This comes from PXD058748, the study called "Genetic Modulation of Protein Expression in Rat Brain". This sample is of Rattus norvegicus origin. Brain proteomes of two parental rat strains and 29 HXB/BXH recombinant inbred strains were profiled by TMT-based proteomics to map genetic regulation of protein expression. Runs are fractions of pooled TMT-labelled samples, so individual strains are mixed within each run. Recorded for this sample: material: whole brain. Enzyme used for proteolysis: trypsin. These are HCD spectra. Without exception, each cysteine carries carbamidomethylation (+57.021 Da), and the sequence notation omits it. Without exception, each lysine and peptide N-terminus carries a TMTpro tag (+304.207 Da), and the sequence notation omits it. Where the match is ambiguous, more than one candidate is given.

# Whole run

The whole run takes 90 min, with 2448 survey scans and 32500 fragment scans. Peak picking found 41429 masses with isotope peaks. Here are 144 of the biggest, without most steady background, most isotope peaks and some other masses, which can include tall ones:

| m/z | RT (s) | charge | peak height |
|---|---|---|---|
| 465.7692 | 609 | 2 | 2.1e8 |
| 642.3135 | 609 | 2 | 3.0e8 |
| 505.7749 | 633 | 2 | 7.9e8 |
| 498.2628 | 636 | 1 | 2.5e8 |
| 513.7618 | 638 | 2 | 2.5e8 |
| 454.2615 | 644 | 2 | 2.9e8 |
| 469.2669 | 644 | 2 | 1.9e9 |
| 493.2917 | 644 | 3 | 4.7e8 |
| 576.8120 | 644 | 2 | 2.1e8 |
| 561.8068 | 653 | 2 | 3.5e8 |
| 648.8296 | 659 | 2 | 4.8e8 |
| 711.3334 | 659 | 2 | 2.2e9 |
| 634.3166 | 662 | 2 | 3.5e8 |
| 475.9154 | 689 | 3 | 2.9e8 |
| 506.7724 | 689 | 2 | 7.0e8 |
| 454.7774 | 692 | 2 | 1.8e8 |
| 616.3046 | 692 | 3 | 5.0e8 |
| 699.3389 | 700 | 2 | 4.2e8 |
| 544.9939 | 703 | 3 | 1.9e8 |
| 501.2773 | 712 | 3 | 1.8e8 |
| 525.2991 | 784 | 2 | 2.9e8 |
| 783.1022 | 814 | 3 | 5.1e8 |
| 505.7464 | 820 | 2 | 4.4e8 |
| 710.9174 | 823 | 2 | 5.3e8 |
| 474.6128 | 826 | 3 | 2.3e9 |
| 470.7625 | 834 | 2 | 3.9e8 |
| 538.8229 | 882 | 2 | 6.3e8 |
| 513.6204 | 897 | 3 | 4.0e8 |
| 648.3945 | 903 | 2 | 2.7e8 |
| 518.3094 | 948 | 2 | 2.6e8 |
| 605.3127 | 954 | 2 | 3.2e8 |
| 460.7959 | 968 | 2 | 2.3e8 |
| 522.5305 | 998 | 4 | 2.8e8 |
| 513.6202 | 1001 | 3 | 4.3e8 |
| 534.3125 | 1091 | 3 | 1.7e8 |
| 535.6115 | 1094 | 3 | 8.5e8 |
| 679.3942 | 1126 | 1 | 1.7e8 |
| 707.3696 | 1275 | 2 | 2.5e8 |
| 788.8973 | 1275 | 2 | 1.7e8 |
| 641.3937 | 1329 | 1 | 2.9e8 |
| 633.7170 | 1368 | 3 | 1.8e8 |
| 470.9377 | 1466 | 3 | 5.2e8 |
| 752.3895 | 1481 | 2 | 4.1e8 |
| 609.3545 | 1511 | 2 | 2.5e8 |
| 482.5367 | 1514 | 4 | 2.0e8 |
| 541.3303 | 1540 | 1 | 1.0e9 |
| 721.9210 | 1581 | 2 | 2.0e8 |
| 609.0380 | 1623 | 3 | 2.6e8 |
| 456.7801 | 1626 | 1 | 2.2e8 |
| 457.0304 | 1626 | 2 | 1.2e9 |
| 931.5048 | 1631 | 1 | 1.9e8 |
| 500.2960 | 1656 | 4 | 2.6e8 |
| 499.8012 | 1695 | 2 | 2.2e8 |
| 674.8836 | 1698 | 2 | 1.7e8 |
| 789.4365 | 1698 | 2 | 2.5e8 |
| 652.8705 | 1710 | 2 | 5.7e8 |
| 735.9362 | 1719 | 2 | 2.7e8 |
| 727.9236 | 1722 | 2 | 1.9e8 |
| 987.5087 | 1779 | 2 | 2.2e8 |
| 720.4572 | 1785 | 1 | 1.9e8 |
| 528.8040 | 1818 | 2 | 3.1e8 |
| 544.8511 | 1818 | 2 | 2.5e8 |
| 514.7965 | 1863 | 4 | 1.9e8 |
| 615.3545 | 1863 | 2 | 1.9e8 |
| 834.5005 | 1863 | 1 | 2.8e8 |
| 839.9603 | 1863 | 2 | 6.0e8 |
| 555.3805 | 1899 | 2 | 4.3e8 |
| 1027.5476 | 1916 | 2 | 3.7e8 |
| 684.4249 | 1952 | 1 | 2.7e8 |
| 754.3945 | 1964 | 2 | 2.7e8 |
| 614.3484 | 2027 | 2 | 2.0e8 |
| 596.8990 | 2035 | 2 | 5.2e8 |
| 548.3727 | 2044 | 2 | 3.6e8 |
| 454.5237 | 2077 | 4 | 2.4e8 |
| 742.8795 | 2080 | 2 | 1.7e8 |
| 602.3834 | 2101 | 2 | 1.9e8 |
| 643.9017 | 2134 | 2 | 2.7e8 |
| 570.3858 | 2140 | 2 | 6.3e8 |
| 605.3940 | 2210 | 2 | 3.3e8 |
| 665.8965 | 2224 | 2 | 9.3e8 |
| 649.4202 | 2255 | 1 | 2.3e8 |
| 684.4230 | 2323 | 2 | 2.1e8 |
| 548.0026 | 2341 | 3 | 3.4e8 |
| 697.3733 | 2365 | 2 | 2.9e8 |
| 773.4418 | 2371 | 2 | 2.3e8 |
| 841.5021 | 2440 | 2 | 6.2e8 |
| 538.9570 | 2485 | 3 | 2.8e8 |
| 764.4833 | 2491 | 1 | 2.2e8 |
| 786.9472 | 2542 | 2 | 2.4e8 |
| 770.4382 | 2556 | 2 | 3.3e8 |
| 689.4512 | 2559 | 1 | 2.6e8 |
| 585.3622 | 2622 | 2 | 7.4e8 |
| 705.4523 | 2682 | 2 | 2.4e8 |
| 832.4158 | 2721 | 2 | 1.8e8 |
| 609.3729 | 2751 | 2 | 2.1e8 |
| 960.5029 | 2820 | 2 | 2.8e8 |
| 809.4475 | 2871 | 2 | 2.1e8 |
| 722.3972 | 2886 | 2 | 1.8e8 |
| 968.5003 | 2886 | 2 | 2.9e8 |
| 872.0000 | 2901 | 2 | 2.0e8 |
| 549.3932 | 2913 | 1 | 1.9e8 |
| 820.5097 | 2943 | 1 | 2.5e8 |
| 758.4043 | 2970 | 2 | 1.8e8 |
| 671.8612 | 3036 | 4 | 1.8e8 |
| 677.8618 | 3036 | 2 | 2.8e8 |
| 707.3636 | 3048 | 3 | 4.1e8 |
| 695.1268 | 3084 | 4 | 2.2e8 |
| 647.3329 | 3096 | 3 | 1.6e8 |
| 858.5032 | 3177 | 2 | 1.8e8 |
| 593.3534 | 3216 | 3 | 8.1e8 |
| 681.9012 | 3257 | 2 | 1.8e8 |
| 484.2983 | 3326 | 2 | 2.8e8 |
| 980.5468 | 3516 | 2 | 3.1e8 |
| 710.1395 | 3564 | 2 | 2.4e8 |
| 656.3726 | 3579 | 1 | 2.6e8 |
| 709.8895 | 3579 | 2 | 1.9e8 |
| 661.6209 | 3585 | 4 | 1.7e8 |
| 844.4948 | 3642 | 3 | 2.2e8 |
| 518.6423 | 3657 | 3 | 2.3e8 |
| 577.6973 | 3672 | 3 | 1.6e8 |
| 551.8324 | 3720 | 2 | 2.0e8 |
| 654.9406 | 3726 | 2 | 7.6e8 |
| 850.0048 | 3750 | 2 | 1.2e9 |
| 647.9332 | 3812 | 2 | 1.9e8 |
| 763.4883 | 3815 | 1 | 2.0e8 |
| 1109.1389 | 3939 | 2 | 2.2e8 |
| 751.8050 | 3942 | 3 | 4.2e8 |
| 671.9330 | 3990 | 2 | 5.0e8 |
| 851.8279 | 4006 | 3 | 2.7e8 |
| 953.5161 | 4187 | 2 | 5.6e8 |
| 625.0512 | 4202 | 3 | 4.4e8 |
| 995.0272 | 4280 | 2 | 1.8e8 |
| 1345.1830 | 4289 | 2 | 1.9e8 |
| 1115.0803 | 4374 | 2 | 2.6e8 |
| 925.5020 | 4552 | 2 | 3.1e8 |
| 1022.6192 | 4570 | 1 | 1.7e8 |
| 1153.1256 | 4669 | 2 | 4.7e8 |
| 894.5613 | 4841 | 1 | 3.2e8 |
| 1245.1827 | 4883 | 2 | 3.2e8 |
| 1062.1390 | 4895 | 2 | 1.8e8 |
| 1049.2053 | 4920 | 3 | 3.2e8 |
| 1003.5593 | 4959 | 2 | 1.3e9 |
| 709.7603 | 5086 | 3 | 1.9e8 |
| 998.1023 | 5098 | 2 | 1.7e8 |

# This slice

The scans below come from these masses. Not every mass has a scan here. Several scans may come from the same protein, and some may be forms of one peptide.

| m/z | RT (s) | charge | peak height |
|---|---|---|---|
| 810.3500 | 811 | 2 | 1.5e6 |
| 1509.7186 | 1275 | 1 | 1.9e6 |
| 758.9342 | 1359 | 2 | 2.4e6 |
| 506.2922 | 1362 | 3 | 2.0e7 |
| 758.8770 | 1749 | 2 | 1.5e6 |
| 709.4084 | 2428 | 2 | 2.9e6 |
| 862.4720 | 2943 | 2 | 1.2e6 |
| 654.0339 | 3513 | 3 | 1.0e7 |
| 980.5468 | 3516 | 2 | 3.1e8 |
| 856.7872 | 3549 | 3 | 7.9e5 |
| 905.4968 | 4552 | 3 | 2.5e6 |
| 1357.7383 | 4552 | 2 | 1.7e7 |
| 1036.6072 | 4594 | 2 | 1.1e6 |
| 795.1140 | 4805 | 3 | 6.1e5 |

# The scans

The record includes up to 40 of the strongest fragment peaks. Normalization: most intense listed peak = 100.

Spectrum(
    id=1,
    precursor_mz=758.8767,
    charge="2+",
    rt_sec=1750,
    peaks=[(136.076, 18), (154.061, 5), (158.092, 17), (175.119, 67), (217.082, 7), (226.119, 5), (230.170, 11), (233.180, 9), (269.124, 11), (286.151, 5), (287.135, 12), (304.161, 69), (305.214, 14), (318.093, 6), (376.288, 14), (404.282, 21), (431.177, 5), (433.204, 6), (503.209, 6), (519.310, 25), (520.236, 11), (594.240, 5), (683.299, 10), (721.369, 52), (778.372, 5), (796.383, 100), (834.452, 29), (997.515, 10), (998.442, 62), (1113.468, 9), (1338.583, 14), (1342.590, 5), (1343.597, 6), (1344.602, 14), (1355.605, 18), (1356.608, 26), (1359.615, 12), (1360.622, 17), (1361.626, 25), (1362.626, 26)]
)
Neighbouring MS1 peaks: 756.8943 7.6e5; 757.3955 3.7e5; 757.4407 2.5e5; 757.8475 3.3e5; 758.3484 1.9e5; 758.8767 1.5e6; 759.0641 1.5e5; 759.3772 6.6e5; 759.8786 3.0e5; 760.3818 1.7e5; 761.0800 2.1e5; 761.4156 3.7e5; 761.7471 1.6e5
Peak assignments: 175.119 (y1 +R), 304.161 (y2 +E), 433.204 (y3 +E), 520.236 (y4 +S), 683.299 (y5 +Y), 796.383 (y6 +L), 998.442 (y8 +SD), 1113.468 (y9 +D), 404.282 (b1 +V), 519.310 (b2 +D), 721.369 (b4 +SD), 834.452 (b5 +L), 997.515 (b6 +Y), 158.092 (y1-NH3), 286.151 (y2-H2O), 287.135 (y2-NH3), 503.209 (y4-NH3), 778.372 (y6-H2O), 376.288 (a1), 217.082 (internal-SE), 318.093 (internal-DSD), 431.177 (internal-DSDL), 136.076 (immonium Y), 305.214 (whole tag)
First choice: VDSDLYSEER, probability 99%
Protein: Interferon gamma inducible protein, isoform CRA_a (Ifi47, A6HDU9)

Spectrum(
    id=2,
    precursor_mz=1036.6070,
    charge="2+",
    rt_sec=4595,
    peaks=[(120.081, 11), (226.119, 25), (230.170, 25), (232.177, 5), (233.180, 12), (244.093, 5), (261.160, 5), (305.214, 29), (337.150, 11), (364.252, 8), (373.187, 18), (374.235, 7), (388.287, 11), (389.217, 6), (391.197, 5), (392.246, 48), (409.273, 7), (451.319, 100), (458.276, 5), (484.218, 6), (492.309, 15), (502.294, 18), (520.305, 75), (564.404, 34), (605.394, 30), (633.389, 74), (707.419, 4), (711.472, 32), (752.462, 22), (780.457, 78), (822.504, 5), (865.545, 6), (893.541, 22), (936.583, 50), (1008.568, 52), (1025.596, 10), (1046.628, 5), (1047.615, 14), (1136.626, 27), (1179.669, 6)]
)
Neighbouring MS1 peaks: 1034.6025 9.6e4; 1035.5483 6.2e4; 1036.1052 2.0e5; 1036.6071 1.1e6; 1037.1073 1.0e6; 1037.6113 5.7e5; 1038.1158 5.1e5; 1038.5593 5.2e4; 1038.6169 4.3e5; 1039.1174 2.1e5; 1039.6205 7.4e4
Peak assignments: 451.319 (y1 +K), 564.404 (y2 +L), 711.472 (y3 +F), 936.583 (y5 +PQ), 1179.669 (y7 +DQ), 392.246 (b1 +S), 520.305 (b2 +Q), 633.389 (b3 +L), 780.457 (b4 +F), 893.541 (b5 +I), 1008.568 (b6 +D), 1136.626 (b7 +Q), 822.504 (y4-NH3), 1047.615 (y6-NH3), 502.294 (b2-H2O), 364.252 (a1), 492.309 (a2), 605.394 (a3), 752.462 (a4), 865.545 (a5), 226.119 (internal-QP), 244.093 (internal-DQ), 261.160 (internal-LF), 373.187 (internal-PQF), 389.217 (internal-QLF), 120.081 (immonium F), 305.214 (whole tag)
First choice: SQLFIDQPQFLK, probability 99%
Protein: Teneurin transmembrane protein 3 (Tenm3, A0ABK0M886)

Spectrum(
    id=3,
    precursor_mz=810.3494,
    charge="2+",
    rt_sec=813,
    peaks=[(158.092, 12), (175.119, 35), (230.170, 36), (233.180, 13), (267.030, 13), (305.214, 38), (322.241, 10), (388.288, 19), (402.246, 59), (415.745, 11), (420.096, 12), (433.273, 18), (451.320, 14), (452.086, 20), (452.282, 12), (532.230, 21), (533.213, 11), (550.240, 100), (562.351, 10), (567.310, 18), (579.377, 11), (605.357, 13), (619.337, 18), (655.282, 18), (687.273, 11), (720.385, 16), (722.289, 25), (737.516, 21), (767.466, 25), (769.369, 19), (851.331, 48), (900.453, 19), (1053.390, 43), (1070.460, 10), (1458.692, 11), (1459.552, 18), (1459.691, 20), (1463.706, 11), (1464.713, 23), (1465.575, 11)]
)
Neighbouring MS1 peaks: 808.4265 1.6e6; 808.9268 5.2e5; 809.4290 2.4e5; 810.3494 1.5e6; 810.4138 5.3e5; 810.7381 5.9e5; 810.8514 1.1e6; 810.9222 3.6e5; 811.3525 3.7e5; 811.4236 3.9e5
Peak assignments: 175.119 (y1 +R), 550.240 (y4 +QCS), 722.289 (y6 +GD), 851.331 (y7 +E), 1053.390 (y9 +SD), 452.282 (b1 +F), 567.310 (b2 +D), 769.369 (b4 +SD), 1070.460 (b7 +EGD), 158.092 (y1-NH3), 532.230 (y4-H2O), 533.213 (y4-NH3), 305.214 (whole tag)
First choice: FDSDEGDQCSR, probability 99%
Protein: cGMP-specific 3',5'-cyclic phosphodiesterase (Pde5a, O54735)

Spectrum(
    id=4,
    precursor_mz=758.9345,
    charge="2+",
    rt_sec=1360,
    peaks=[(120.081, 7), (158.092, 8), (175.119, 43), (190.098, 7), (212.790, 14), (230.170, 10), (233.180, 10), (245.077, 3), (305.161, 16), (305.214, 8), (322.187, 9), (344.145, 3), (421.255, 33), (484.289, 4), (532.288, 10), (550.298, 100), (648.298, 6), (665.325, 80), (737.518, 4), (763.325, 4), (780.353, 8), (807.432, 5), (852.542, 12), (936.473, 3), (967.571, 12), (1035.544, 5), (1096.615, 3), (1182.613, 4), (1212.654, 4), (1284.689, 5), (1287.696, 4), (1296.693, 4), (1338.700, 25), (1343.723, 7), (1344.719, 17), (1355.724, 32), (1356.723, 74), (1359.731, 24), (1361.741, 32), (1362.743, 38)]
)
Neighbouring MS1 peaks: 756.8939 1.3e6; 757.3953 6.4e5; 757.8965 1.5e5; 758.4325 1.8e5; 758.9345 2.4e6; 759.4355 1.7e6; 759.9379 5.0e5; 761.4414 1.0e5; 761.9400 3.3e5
Peak assignments: 175.119 (y1 +R), 322.187 (y2 +F), 421.255 (y3 +V), 550.298 (y4 +E), 665.325 (y5 +D), 780.353 (y6 +D), 737.518 (b1 +K), 852.542 (b2 +D), 967.571 (b3 +D), 1096.615 (b4 +E), 158.092 (y1-NH3), 305.161 (y2-NH3), 532.288 (y4-H2O), 648.298 (y5-NH3), 763.325 (y6-NH3), 245.077 (internal-DE), 344.145 (internal-DEV), 120.081 (immonium F), 305.214 (whole tag)
First choice: KDDEVFR, probability 99%
Protein: Glutamate receptor ionotropic, delta-2 (Grid2, Q63226)

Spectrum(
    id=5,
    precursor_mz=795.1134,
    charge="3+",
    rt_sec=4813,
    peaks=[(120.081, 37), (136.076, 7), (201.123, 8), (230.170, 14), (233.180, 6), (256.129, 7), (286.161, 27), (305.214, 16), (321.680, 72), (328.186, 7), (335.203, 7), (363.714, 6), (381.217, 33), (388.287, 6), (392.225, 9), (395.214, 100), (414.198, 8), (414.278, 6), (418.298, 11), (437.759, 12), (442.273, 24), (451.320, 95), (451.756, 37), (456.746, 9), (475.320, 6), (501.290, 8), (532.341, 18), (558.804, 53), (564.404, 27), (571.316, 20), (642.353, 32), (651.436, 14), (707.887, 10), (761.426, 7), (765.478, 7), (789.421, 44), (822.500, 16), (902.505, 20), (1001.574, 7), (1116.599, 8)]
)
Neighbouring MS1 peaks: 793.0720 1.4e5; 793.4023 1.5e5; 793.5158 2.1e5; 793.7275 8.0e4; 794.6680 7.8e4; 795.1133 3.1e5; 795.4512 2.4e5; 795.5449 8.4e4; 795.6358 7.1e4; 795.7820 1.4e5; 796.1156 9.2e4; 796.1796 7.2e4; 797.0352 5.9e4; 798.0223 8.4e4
Peak assignments: 451.320 (y1 +K), 564.404 (y2 +I), 651.436 (y3 +S), 765.478 (y4 +N), 822.500 (y5 +G), 442.273 (b1 +H), 571.316 (b2 +E), 286.161 (b2++), 642.353 (b3 +A), 321.680 (b3++), 789.421 (b4 +F), 395.214 (b4++), 902.505 (b5 +L), 451.756 (b5++), 1001.574 (b6 +V), 501.290 (b6++), 1116.599 (b7 +D), 558.804 (b7++), 707.887 (b10++ +LNA), 414.278 (a1), 761.426 (a4), 201.123 (internal-SI), 328.186 (internal-LVD), 414.198 (internal-DLNA), 120.081 (immonium F), 305.214 (whole tag)
First choice: HEAFLVDLNAFGNSIK, probability 99%
Protein: Spectrin alpha chain, erythrocytic 1 (Spta1, D4A678)

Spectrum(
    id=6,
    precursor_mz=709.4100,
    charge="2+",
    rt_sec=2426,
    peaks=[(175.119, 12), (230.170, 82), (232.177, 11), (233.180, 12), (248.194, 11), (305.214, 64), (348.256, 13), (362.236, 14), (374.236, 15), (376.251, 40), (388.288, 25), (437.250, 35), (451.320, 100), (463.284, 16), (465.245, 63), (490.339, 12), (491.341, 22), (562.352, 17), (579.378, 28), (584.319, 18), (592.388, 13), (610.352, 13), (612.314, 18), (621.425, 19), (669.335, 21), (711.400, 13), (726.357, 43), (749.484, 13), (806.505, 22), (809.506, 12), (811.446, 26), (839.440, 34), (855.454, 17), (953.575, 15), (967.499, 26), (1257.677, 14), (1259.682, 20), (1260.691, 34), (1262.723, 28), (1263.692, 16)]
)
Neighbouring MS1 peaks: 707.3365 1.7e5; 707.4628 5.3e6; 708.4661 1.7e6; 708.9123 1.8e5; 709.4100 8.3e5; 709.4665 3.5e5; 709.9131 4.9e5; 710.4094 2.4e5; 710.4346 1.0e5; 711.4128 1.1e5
Peak assignments: 451.320 (y1 +K), 579.378 (y2 +Q), 749.484 (y4 +GL), 806.505 (y5 +G), 953.575 (y6 +F), 465.245 (b1 +C), 612.314 (b2 +F), 669.335 (b3 +G), 726.357 (b4 +G), 839.440 (b5 +L), 967.499 (b6 +Q), 562.352 (y2-NH3), 437.250 (a1), 584.319 (a2), 811.446 (a5), 305.214 (whole tag)
First choice: CFGGLQK, probability 99%
Protein: S-formylglutathione hydrolase (Esd, B0BNE5)
Probable co-eluting peptide: GTFTSGLK/2 at m/z 709.93, with 463.284 (b2), 610.352 (b3), 621.425 (y3), 711.400 (b4), 809.506 (y5), 855.454 (b6)

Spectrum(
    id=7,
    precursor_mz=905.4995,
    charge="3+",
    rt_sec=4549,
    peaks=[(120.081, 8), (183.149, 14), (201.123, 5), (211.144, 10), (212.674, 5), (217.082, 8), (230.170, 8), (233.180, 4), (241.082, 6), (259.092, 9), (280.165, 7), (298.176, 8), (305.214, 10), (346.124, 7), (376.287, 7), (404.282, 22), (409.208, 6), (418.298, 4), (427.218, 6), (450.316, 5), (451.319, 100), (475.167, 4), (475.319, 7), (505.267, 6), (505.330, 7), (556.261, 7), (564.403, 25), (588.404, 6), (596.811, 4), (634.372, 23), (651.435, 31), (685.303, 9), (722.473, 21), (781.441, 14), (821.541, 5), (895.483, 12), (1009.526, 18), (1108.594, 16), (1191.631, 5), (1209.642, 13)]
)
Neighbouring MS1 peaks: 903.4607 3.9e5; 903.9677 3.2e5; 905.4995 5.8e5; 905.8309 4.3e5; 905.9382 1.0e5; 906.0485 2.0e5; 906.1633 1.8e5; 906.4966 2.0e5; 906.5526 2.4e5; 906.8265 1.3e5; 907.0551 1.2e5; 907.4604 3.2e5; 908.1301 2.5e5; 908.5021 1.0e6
Peak assignments: 451.319 (y1 +K), 564.403 (y2 +I), 651.435 (y3 +S), 722.473 (y4 +A), 821.541 (y5 +V), 404.282 (b1 +V), 505.330 (b2 +T), 634.372 (b3 +E), 781.441 (b4 +F), 895.483 (b5 +N), 1009.526 (b6 +N), 1108.594 (b7 +V), 1209.642 (b8 +T), 1191.631 (b8-H2O), 376.287 (a1), 183.149 (internal-PL-CO), 201.123 (internal-VT), 211.144 (internal-PL), 217.082 (internal-SE), 241.082 (internal-EE-H2O), 259.092 (internal-EE), 280.165 (internal-VTP-H2O), 298.176 (internal-VTP), 346.124 (internal-SEE), 427.218 (internal-PLSE), 475.167 (internal-SEEE), 556.261 (internal-PLSEE), 685.303 (internal-PLSEEE), 120.081 (immonium F), 305.214 (whole tag)
First choice: VTEFNNVTPLSEEEVASIK, probability 99%
Protein: Microtubule-associated protein 4 (Map4, Q5M7W5)

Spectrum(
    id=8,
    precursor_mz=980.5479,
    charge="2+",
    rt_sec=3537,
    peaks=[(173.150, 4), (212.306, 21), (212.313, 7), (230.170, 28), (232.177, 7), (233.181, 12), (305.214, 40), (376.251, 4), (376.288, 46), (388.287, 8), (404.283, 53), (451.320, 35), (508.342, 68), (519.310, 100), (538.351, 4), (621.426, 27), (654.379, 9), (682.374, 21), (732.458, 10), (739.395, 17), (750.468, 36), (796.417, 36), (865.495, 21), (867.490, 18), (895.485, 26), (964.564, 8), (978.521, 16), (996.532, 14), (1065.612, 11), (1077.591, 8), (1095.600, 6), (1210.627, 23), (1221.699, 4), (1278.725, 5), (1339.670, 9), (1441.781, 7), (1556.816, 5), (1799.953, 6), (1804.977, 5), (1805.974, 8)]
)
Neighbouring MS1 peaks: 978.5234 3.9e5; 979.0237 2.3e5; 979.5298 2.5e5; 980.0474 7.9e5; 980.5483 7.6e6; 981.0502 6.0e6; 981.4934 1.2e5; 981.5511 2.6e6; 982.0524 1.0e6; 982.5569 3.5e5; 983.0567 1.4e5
Peak assignments: 451.320 (y1 +K), 508.342 (y2 +G), 621.426 (y3 +L), 750.468 (y4 +E), 865.495 (y5 +D), 964.564 (y6 +V), 1065.612 (y7 +T), 1221.699 (y9 +GV), 1278.725 (y10 +G), 1441.781 (y11 +Y), 1556.816 (y12 +D), 404.283 (b1 +V), 519.310 (b2 +D), 682.374 (b3 +Y), 739.395 (b4 +G), 796.417 (b5 +G), 895.485 (b6 +V), 996.532 (b7 +T), 1095.600 (b8 +V), 1210.627 (b9 +D), 1339.670 (b10 +E), 732.458 (y4-H2O), 978.521 (b7-H2O), 1077.591 (b8-H2O), 376.288 (a1), 654.379 (a3), 867.490 (a6), 305.214 (whole tag)
First choice: VDYGGVTVDELGK, probability 99%
Protein: Phosphatidylethanolamine-binding protein 1 (Pebp1, P31044)

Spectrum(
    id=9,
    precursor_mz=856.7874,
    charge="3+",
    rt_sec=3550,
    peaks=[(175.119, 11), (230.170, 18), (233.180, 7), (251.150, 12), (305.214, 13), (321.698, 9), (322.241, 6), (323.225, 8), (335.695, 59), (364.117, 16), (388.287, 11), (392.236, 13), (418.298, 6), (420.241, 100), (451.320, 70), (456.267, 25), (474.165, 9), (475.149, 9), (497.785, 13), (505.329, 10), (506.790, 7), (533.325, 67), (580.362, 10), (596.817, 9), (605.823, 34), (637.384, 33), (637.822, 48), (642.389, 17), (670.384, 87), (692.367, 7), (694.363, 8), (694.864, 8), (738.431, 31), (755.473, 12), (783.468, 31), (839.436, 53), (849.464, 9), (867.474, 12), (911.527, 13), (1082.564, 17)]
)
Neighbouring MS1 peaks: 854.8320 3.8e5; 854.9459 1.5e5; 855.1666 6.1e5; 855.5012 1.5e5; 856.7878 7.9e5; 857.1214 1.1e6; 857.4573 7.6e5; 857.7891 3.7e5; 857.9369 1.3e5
Peak assignments: 451.320 (y1 +K), 580.362 (y2 +E), 637.384 (y3 +G), 738.431 (y4 +T), 867.474 (y5 +E), 1082.564 (y7 +SQ), 420.241 (b1 +D), 533.325 (b2 +I), 670.384 (b3 +H), 335.695 (b3++), 783.468 (b4 +I), 392.236 (b4++), 911.527 (b5 +Q), 456.267 (b5++), 506.790 (b6++ +T), 637.822 (b8++ +M(+15.99)D), 694.363 (b9++ +L), 849.464 (y5-H2O), 497.785 (b6-H2O++), 505.329 (a2), 642.389 (a3), 755.473 (a4), 251.150 (internal-IH), 364.117 (internal-TM(+15.99)D), 305.214 (whole tag), 694.864 (b9++ M+1)
First choice: DIHIQTM(+15.99)DLVSQETGEK, probability 99%
Protein: STE20-like serine/threonine-protein kinase (Slk, O08815)

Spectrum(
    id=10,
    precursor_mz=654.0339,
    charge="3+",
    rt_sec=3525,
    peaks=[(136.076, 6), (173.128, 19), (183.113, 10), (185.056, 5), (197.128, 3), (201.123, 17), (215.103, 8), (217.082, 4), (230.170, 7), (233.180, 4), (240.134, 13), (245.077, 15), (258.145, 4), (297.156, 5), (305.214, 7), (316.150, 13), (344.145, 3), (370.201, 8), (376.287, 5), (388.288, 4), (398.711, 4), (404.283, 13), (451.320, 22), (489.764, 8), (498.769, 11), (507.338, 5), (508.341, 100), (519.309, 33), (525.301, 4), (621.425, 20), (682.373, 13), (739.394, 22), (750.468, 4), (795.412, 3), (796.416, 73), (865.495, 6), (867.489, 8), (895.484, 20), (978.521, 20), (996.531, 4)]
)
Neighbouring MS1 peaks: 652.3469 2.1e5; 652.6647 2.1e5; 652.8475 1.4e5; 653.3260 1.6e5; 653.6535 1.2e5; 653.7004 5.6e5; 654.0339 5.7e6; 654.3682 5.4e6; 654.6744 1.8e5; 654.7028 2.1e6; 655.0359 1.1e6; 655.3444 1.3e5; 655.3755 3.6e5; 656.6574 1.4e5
Same neutral mass as scan 8, in a different charge state and at about the same time. Shared peaks include scan 8's b5, b6, b7, y1, y2, y3, y4 and y5.
Peak assignments: 451.320 (y1 +K), 508.341 (y2 +G), 621.425 (y3 +L), 750.468 (y4 +E), 865.495 (y5 +D), 404.283 (b1 +V), 519.309 (b2 +D), 682.373 (b3 +Y), 739.394 (b4 +G), 796.416 (b5 +G), 895.484 (b6 +V), 996.531 (b7 +T), 978.521 (b7-H2O), 376.287 (a1), 867.489 (a6), 173.128 (internal-VT-CO), 183.113 (internal-VT-H2O), 201.123 (internal-VT), 215.103 (internal-VD), 217.082 (internal-DE-CO), 240.134 (internal-GVT-H2O), 245.077 (internal-DE), 258.145 (internal-GVT), 316.150 (internal-TVD), 344.145 (internal-VDE), 136.076 (immonium Y), 305.214 (whole tag)
First choice: VDYGGVTVDELGK, probability 99%
Protein: Phosphatidylethanolamine-binding protein 1 (Pebp1, P31044)

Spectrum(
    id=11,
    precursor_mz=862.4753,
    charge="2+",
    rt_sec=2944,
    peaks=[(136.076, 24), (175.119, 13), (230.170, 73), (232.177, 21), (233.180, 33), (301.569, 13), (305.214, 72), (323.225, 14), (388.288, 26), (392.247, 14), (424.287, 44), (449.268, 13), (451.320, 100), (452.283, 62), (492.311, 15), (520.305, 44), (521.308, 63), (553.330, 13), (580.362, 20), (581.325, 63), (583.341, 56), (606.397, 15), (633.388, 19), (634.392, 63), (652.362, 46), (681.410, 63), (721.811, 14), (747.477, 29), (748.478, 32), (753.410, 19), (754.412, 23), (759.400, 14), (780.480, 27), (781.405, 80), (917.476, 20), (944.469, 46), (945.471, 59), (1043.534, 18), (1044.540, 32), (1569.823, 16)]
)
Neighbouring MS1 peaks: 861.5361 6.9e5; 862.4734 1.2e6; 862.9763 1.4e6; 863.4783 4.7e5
Peak assignments: 451.320 (y1 +K), 580.362 (y2 +E), 681.410 (y3 +T), 780.480 (y4 +V), 452.283 (b1 +F), 581.325 (b2 +E), 652.362 (b3 +A), 781.405 (b4 +E), 944.469 (b5 +Y), 1043.534 (b6 +V), 424.287 (a1), 553.330 (a2), 753.410 (a4), 136.076 (immonium Y), 305.214 (whole tag)
First choice: FEAEYVTEK, probability 99%
Protein: Motile sperm domain-containing protein 2 (Mospd2, A0A0G2K8D1)

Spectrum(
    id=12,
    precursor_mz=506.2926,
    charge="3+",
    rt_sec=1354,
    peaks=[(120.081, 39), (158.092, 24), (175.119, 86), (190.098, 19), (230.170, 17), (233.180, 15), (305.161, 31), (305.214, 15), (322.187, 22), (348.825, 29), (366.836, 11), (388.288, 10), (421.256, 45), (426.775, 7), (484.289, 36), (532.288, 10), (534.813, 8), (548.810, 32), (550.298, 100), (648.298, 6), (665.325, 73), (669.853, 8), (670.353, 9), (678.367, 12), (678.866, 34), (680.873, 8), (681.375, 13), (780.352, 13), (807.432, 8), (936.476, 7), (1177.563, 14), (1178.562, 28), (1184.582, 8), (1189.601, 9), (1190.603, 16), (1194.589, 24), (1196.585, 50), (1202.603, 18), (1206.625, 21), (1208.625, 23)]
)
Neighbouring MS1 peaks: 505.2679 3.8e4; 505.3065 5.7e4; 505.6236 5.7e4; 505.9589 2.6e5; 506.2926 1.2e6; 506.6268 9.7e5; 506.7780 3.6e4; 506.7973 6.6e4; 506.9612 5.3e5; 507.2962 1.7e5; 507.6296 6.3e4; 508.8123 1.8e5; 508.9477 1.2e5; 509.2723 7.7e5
The same neutral mass as scan 4, at another charge and at about the same time. Recurring here: that scan's y1, y2, y3, y4, y5 and y6.
Peak assignments: 175.119 (y1 +R), 322.187 (y2 +F), 421.256 (y3 +V), 550.298 (y4 +E), 665.325 (y5 +D), 780.352 (y6 +D), 426.775 (b2++ +KD), 484.289 (b3++ +D), 548.810 (b4++ +E), 158.092 (y1-NH3), 305.161 (y2-NH3), 532.288 (y4-H2O), 648.298 (y5-NH3), 120.081 (immonium F), 305.214 (whole tag)
First choice: KDDEVFR, probability 99%
Protein: Glutamate receptor ionotropic, delta-2 (Grid2, Q63226)

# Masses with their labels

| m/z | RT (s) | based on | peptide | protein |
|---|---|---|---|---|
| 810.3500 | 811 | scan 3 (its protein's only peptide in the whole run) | FDSDEGDQCSR | Pde5a (rests on one peptide) |
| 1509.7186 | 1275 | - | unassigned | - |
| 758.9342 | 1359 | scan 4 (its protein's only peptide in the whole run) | KDDEVFR | Grid2 (rests on one peptide) |
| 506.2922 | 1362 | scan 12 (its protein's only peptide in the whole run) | KDDEVFR | Grid2 (rests on one peptide) |
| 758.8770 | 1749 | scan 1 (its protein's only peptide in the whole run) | VDSDLYSEER | Ifi47 (rests on one peptide) |
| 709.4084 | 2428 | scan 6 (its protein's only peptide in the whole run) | CFGGLQK | Esd (rests on one peptide) |
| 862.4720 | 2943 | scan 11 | FEAEYVTEK | Mospd2 |
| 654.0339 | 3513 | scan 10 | VDYGGVTVDELGK | Pebp1 |
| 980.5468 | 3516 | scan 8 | VDYGGVTVDELGK | Pebp1 |
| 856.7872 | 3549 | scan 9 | DIHIQTM(+15.99)DLVSQETGEK | Slk |
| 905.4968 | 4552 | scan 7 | VTEFNNVTPLSEEEVASIK | Map4 |
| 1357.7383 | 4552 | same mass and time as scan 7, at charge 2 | VTEFNNVTPLSEEEVASIK | Map4 |
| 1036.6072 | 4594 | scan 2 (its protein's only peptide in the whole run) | SQLFIDQPQFLK | Tenm3 (rests on one peptide) |
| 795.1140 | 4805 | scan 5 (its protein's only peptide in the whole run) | HEAFLVDLNAFGNSIK | Spta1 (rests on one peptide) |